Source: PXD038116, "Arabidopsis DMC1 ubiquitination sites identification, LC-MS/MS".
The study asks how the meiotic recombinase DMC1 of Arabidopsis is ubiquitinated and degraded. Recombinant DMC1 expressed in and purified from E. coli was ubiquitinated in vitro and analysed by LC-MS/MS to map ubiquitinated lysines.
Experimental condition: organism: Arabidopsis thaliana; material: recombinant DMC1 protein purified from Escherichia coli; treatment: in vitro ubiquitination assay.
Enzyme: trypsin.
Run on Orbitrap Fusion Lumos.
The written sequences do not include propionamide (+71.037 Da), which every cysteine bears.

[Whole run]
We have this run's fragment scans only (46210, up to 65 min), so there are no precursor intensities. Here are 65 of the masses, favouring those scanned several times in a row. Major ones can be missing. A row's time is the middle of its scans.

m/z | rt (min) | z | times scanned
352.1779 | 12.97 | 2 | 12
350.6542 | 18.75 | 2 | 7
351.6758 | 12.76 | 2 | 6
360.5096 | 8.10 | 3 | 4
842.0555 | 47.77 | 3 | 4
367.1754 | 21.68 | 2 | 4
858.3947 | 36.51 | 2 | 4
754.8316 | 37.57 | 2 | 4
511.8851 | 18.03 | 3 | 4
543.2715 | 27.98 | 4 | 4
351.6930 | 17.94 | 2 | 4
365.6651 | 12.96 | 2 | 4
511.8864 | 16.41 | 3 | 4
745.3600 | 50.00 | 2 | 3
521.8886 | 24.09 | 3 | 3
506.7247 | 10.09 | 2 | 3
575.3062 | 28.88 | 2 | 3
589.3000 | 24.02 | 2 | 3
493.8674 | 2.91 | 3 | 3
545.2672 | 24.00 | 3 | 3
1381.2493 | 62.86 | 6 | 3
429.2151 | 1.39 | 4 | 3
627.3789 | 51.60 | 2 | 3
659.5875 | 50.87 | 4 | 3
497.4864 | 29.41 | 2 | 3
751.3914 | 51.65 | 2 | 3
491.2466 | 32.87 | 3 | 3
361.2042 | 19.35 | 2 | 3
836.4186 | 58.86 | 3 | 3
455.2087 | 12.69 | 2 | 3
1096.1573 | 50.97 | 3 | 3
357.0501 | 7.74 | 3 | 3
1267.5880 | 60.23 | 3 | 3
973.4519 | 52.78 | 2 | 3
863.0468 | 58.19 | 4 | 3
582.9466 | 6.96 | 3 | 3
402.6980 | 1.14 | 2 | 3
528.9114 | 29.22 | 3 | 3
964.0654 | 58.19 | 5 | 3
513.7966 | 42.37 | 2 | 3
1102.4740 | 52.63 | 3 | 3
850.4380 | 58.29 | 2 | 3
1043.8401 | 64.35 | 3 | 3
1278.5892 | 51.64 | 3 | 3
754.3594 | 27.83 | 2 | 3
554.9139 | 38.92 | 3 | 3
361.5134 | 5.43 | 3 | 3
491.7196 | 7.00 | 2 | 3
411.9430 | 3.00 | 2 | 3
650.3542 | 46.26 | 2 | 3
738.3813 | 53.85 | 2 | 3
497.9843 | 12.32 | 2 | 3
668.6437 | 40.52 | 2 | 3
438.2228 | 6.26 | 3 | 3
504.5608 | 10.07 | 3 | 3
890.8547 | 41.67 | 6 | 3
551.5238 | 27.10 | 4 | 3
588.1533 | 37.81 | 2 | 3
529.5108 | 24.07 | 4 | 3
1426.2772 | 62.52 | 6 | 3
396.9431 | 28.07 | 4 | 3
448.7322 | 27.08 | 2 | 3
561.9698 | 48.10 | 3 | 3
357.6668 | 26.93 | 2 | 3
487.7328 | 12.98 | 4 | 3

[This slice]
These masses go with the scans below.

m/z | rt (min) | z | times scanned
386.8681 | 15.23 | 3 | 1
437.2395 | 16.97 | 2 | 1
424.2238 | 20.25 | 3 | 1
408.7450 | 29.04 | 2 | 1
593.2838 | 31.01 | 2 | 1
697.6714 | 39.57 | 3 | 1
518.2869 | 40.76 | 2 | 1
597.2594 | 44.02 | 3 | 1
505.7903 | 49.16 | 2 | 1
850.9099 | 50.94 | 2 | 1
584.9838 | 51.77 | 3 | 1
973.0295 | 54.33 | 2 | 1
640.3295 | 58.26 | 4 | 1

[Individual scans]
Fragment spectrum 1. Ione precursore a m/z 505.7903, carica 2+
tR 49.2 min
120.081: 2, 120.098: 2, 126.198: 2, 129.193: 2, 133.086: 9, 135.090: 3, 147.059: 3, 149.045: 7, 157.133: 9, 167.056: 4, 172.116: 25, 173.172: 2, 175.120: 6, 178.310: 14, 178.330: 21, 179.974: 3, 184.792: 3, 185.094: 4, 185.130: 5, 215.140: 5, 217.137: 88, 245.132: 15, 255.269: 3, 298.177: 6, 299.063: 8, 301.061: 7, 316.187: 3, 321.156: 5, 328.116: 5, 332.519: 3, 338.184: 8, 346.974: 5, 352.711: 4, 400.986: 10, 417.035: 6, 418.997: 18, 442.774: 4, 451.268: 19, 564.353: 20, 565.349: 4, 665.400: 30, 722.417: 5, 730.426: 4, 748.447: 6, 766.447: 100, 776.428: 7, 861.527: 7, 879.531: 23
Candidates:
* MLTTLIYR | 99%
Ions assigned:
175.120 → y1
338.184 → y2
451.268 → y3
564.353 → y4
665.400 → y5
766.447 → y6
879.531 → y7
245.132 → b2
321.156 → y2-NH3
861.527 → y7-H2O
217.137 → a2
215.140 → int(LT)
298.177 → int(LTT-H2O)
316.187 → int(LTT)

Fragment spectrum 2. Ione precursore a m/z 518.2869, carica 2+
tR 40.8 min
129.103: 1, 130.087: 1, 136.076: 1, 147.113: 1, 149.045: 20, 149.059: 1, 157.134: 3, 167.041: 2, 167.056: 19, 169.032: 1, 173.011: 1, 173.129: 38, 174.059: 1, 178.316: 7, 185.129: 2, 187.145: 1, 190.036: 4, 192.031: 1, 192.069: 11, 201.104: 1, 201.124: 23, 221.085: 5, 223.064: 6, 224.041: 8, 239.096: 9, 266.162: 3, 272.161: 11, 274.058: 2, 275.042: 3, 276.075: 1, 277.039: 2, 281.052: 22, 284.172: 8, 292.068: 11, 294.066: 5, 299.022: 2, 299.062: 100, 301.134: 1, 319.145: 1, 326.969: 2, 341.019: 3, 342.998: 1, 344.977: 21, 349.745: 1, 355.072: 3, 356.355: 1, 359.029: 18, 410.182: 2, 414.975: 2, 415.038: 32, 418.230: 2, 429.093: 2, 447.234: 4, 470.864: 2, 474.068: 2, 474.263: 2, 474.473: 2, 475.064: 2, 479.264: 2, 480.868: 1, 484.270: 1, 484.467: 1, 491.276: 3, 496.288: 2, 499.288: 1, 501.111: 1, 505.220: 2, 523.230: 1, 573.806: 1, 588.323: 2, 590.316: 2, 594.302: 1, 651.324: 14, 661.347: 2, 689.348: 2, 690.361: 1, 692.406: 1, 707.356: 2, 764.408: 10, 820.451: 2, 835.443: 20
Candidates:
* SLALGFYHK | 99%
Ions assigned:
147.113 → y1
284.172 → y2
447.234 → y3
594.302 → y4
651.324 → y5
764.408 → y6
835.443 → y7
418.230 → y7^2
201.124 → b2
272.161 → b3
129.103 → y1-H2O
130.087 → y1-NH3
266.162 → y2-H2O
173.129 → a2
505.220 → int(GFYH)
136.076 → imm. Y

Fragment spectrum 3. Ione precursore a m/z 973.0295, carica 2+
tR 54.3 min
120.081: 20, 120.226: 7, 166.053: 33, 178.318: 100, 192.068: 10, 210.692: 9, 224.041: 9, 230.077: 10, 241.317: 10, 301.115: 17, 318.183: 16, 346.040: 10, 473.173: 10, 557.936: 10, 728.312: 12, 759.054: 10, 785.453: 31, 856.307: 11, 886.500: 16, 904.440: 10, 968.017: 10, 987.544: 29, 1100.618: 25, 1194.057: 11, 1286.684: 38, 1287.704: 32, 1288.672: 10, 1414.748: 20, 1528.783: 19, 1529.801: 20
Candidates:
* LGFVNQGEITTPTTTPIR | 90%
Ions assigned:
785.453 → y7
886.500 → y8
987.544 → y9
1100.618 → y10
1286.684 → y12
1414.748 → y13
1528.783 → y14
318.183 → b3
120.081 → imm. F

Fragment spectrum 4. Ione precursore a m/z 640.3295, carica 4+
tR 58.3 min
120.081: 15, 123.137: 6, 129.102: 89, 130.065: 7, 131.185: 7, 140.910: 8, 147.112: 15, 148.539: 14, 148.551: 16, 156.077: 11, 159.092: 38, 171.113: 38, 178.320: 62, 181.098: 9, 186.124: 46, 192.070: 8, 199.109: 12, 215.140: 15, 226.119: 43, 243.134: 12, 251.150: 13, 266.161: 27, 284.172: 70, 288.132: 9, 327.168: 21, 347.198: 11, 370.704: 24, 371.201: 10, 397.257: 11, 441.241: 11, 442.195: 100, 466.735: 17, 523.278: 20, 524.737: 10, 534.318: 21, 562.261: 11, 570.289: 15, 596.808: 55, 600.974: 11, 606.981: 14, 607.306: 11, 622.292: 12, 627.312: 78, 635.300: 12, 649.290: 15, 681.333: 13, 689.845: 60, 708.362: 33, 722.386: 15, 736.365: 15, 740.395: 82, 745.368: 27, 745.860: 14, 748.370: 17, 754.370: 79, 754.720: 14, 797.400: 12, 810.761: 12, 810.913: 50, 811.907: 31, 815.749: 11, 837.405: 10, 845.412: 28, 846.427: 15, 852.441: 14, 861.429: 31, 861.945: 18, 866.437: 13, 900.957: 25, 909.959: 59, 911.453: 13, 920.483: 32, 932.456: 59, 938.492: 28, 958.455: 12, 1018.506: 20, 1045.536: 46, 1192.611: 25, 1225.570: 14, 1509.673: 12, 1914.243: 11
Candidates:
* LGKPQTDPTLEWFLSHCHIHK | 99%
Ions assigned:
147.112 → y1
284.172 → y2
397.257 → y3
534.318 → y4
708.362 → y5
845.412 → y6
932.456 → y7
466.735 → y7^2
1045.536 → y8
523.278 → y8^2
1192.611 → y9
596.808 → y9^2
689.845 → y10^2
754.370 → y11^2
810.913 → y12^2
861.429 → y13^2
909.959 → y14^2
606.981 → y14^3
815.749 → y20^3
171.113 → b2
740.395 → b7
370.704 → b7^2
938.492 → b9
129.102 → y1-H2O
266.161 → y2-H2O
681.333 → y10-NH3^2
745.368 → y11-H2O^2
745.860 → y11-NH3^2
852.441 → y13-H2O^2
900.957 → y14-H2O^2
958.455 → y15-H2O^2
722.386 → b7-H2O
920.483 → b9-H2O
748.370 → b13-H2O^2
181.098 → int(PT-H2O)
186.124 → int(GK)
199.109 → int(PT)
215.140 → int(TL)
226.119 → int(PQ)
243.134 → int(LE)
251.150 → int(HI)
327.168 → int(PQT)
442.195 → int(PQTD)
562.261 → int(HCHI)
627.312 → int(PTLEW)
120.081 → imm. F
159.092 → imm. W

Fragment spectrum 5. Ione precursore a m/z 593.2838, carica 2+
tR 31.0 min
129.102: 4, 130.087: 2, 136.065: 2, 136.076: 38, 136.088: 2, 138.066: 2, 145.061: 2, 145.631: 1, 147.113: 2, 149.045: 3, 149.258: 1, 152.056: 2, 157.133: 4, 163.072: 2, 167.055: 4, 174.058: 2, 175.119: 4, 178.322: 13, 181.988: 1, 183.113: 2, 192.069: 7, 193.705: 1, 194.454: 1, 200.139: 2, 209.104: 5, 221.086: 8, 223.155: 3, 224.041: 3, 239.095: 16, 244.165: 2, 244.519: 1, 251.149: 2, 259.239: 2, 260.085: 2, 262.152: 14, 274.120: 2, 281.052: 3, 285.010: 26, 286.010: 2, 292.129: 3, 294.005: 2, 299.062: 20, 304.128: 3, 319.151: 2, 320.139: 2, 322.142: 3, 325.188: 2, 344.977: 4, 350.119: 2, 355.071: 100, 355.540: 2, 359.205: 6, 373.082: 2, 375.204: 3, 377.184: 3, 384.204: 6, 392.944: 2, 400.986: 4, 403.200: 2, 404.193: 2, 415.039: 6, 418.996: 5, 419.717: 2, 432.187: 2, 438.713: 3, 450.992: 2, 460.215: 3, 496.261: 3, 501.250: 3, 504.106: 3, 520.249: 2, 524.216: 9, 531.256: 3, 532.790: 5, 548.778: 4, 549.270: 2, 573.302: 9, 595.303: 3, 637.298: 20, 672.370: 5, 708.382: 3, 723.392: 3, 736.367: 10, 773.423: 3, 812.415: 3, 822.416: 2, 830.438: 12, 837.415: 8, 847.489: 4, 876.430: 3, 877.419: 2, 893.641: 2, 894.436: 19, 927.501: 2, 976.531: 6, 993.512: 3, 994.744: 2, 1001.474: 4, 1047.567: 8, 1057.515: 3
Candidates:
* GAYGTVIM(+15.99)DSR | 99%
Ions assigned:
175.119 → y1
262.152 → y2
377.184 → y3
524.216 → y4
637.298 → y5
319.151 → y5^2
736.367 → y6
837.415 → y7
894.436 → y8
292.129 → b3
549.270 → b6
460.215 → y4-CH4SO
573.302 → y5-CH4SO
672.370 → y6-CH4SO
830.438 → y8-CH4SO
876.430 → y8-H2O
877.419 → y8-NH3
438.713 → y8-H2O^2
520.249 → y9-H2O^2
274.120 → b3-H2O
432.187 → b5-H2O
531.256 → b6-H2O
304.128 → int(YGT-H2O)
322.142 → int(YGT)
136.076 → imm. Y

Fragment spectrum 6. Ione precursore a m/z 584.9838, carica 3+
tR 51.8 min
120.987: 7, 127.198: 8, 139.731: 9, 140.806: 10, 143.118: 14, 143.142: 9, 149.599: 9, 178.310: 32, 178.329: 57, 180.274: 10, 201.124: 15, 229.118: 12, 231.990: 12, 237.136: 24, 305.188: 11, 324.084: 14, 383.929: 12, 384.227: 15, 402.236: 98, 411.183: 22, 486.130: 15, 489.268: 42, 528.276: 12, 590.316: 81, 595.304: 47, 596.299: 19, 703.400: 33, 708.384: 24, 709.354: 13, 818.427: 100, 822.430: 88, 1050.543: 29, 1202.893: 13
Candidates:
* VHCLALGGIDLTSPTGK | 99%
Ions assigned:
402.236 → y4
489.268 → y5
590.316 → y6
703.400 → y7
818.427 → y8
237.136 → b2
411.183 → b3
595.304 → b5
708.384 → b6
822.430 → b8
1050.543 → b10
384.227 → y4-H2O
201.124 → int(ID-CO)
229.118 → int(ID)

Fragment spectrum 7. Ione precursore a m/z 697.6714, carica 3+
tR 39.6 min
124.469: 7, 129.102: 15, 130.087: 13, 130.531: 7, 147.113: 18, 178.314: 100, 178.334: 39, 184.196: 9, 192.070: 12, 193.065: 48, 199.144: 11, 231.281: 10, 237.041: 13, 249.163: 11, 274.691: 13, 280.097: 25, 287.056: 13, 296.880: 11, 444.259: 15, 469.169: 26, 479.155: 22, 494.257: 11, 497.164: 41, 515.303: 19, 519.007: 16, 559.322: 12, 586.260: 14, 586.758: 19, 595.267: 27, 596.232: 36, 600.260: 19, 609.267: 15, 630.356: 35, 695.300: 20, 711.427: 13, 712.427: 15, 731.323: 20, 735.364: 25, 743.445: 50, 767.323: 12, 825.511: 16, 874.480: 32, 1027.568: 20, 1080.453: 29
Candidates:
* EDDHVVVDGNHMLAGQNLK | 99%
Ions assigned:
147.113 → y1
559.322 → y5
630.356 → y6
743.445 → y7
874.480 → y8
497.164 → b4
596.232 → b5
695.300 → b6
1080.453 → b10
609.267 → b11^2
731.323 → b13^2
129.102 → y1-H2O
130.087 → y1-NH3
479.155 → b4-H2O
600.260 → b11-H2O^2
469.169 → a4

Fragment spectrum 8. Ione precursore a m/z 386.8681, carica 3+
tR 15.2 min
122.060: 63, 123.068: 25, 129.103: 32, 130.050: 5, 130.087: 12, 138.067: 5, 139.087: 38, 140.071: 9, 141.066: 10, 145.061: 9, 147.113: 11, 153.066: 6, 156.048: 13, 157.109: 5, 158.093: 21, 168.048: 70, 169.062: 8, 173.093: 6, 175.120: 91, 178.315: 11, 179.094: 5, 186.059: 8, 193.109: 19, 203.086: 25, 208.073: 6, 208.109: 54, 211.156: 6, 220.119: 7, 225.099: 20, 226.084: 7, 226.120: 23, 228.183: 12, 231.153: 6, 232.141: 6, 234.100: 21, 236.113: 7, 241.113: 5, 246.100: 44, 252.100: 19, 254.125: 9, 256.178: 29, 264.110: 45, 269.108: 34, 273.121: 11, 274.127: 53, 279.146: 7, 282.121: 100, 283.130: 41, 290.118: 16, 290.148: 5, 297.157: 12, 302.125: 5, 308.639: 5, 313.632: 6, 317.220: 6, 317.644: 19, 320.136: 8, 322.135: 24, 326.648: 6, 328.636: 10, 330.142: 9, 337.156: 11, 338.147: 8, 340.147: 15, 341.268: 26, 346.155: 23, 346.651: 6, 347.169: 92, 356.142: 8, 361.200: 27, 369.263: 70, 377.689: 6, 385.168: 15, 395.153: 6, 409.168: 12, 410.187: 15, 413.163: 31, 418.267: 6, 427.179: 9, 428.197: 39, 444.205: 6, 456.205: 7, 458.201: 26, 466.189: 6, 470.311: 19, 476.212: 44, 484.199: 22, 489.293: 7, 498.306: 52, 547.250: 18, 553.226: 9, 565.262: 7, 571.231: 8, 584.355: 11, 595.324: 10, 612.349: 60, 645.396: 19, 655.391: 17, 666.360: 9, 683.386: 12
Candidates:
* RVLENAEGDR | 99%
Ions assigned:
175.120 → y1
290.148 → y2
347.169 → y3
476.212 → y4
547.250 → y5
274.127 → y5^2
256.178 → b2
369.263 → b3
498.306 → b4
612.349 → b5
683.386 → b6
157.109 → y1-H2O
158.093 → y1-NH3
273.121 → y2-NH3
330.142 → y3-NH3
458.201 → y4-H2O
595.324 → b5-NH3
666.360 → b6-NH3
228.183 → a2
341.268 → a3
470.311 → a4
584.355 → a5
655.391 → a6

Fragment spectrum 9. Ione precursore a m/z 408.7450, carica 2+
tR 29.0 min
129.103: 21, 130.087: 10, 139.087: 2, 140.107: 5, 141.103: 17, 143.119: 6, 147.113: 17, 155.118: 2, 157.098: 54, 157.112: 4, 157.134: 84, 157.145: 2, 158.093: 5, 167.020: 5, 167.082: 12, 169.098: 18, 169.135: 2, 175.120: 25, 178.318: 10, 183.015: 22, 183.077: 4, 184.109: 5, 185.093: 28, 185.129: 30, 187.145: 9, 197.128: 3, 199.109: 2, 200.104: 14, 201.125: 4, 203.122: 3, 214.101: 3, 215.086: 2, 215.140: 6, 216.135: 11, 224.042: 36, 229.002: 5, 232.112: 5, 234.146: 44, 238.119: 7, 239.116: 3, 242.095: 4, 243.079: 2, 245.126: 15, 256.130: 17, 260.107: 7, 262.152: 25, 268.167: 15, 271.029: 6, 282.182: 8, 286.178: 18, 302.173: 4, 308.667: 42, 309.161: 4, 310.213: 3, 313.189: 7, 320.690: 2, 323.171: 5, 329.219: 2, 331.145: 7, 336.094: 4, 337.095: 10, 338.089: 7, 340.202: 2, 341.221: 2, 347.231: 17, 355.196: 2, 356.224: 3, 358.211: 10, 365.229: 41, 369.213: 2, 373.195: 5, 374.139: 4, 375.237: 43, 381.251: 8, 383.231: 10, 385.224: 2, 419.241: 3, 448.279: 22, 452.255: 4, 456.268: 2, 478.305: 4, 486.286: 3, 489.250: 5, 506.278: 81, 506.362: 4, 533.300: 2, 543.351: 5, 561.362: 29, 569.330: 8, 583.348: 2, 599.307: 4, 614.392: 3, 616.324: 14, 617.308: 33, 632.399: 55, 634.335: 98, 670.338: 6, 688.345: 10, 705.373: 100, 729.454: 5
Candidates:
* SPALTISK | 99%
Ions assigned:
147.113 → y1
234.146 → y2
347.231 → y3
448.279 → y4
561.362 → y5
632.399 → y6
729.454 → y7
365.229 → y7^2
185.093 → b2
256.130 → b3
369.213 → b4
583.348 → b6
129.103 → y1-H2O
130.087 → y1-NH3
216.135 → y2-H2O
329.219 → y3-H2O
543.351 → y5-H2O
614.392 → y6-H2O
356.224 → y7-H2O^2
167.082 → b2-H2O
238.119 → b3-H2O
452.255 → b5-H2O
157.098 → a2
341.221 → a4
268.167 → int(ALT-H2O)
282.182 → int(PAL)
286.178 → int(ALT)
302.173 → int(TIS)
383.231 → int(PALT)

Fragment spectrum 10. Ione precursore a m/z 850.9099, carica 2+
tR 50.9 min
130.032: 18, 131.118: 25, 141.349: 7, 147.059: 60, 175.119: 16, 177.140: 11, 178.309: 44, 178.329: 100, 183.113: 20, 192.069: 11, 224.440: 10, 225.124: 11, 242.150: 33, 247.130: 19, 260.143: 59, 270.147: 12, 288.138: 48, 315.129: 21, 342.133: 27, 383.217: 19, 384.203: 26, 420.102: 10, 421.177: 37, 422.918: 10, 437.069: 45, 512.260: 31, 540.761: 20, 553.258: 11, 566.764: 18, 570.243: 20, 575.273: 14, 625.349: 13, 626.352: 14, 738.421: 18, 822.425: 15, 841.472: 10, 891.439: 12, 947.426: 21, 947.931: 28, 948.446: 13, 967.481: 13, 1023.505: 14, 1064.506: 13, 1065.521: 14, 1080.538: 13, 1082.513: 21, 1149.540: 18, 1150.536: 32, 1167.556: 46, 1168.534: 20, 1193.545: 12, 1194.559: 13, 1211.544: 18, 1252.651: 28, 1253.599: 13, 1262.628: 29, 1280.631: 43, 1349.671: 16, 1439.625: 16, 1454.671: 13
Candidates:
* VFHPNINSNGSICLD | 99%
Ions assigned:
247.130 → y2
421.177 → y3
384.203 → b3
822.425 → b7
1023.505 → b9
512.260 → b9^2
1080.538 → b10
540.761 → b10^2
1167.556 → b11
1280.631 → b12
1454.671 → b13
891.439 → b8-H2O
1149.540 → b11-H2O
1150.536 → b11-NH3
575.273 → b11-H2O^2
1262.628 → b12-H2O
1252.651 → a12

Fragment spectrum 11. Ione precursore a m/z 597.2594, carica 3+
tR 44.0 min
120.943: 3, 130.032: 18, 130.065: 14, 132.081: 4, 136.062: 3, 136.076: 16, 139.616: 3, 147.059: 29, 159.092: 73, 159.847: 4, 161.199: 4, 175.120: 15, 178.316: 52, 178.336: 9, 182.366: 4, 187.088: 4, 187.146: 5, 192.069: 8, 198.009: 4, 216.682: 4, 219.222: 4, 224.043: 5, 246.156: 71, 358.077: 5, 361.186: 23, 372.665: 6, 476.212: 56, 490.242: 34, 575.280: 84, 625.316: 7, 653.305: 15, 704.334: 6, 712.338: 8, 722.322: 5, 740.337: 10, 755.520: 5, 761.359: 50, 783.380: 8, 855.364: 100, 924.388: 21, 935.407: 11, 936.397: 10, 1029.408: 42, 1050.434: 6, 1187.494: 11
Candidates:
* RGFEYSDCWVDDAR | 99%
Ions assigned:
175.120 → y1
246.156 → y2
361.186 → y3
476.212 → y4
575.280 → y5
761.359 → y6
935.407 → y7
1050.434 → y8
490.242 → b4
653.305 → b5
740.337 → b6
855.364 → b7
1029.408 → b8
722.322 → b6-H2O
712.338 → a6
136.076 → imm. Y
159.092 → imm. W

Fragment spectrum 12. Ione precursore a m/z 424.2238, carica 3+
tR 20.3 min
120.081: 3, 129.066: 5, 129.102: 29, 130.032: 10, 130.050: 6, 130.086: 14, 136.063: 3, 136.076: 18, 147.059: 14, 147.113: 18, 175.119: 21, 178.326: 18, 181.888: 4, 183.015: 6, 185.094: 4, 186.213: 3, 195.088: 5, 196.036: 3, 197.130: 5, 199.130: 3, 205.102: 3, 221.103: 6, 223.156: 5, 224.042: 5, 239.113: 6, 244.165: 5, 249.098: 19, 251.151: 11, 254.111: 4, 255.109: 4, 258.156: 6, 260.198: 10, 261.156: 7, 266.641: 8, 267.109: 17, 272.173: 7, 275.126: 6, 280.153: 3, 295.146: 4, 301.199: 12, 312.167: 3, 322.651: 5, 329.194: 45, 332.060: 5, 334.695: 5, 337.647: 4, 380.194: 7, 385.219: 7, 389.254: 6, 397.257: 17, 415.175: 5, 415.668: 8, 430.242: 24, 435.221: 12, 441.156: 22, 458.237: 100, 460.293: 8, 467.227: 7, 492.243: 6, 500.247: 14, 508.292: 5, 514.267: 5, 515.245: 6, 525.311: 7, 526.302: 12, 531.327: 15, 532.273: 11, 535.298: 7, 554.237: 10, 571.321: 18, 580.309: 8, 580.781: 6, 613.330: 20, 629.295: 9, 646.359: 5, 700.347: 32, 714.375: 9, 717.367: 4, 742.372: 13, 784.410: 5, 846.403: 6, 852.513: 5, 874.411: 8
Candidates:
* RTAEICEHLK | 99%
Ions assigned:
147.113 → y1
260.198 → y2
397.257 → y3
199.130 → y3^2
526.302 → y4
700.347 → y5
258.156 → b2
329.194 → b3
458.237 → b4
571.321 → b5
874.411 → b7
129.102 → y1-H2O
130.086 → y1-NH3
508.292 → y4-H2O
312.167 → b3-NH3
301.199 → a3
430.242 → a4
380.194 → int(EHL)
441.156 → int(CEH)
554.237 → int(ICEH)
Probable second peptide in the scan: LDRLDEPSSNK, 3+, precursor 425.22. Ions: y2 261.156, b3 385.219, y4 435.221, y5 532.273, b5 613.330, b6 742.372

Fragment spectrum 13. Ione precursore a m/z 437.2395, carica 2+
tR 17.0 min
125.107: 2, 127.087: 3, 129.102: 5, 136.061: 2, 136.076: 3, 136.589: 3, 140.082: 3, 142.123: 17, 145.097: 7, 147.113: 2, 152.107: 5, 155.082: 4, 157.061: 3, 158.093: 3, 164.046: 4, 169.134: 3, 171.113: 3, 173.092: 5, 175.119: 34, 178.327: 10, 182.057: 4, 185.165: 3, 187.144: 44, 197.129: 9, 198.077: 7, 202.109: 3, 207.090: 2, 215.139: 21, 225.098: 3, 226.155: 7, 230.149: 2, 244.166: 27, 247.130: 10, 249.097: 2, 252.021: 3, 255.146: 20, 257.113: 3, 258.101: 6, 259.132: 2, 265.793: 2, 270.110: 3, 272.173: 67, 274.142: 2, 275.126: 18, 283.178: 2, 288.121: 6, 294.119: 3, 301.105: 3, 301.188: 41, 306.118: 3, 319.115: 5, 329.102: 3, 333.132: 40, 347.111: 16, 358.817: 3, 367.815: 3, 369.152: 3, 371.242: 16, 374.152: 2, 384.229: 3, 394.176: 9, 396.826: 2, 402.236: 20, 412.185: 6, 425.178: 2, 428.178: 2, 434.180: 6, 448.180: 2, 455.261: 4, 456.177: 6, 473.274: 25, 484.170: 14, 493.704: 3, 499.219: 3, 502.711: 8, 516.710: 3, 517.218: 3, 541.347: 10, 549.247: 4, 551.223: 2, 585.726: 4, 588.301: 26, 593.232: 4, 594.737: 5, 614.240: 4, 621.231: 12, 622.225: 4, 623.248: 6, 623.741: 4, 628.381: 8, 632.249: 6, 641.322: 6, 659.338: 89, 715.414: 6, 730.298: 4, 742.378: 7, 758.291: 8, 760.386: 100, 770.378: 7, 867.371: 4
Candidates:
* ITADATGPK | 99%
Ions assigned:
147.113 → y1
244.166 → y2
301.188 → y3
402.236 → y4
473.274 → y5
588.301 → y6
659.338 → y7
760.386 → y8
215.139 → b2
129.102 → y1-H2O
226.155 → y2-H2O
283.178 → y3-H2O
384.229 → y4-H2O
455.261 → y5-H2O
641.322 → y7-H2O
742.378 → y8-H2O
197.129 → b2-H2O
187.144 → a2
127.087 → int(GP-CO)
145.097 → int(TA-CO)
155.082 → int(GP)
173.092 → int(TA)
270.110 → int(TAD-H2O)
288.121 → int(TAD)

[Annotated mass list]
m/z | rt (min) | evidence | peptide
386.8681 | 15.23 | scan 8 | RVLENAEGDR
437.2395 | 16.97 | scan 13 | ITADATGPK
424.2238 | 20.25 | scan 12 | RTAEICEHLK
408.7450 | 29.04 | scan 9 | SPALTISK
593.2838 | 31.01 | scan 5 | GAYGTVIM(+15.99)DSR
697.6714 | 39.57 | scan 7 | EDDHVVVDGNHMLAGQNLK
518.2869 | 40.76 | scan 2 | SLALGFYHK
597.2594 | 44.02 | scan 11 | RGFEYSDCWVDDAR
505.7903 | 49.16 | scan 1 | MLTTLIYR
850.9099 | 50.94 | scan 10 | VFHPNINSNGSICLD
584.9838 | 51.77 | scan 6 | VHCLALGGIDLTSPTGK
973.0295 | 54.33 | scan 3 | LGFVNQGEITTPTTTPIR
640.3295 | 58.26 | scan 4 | LGKPQTDPTLEWFLSHCHIHK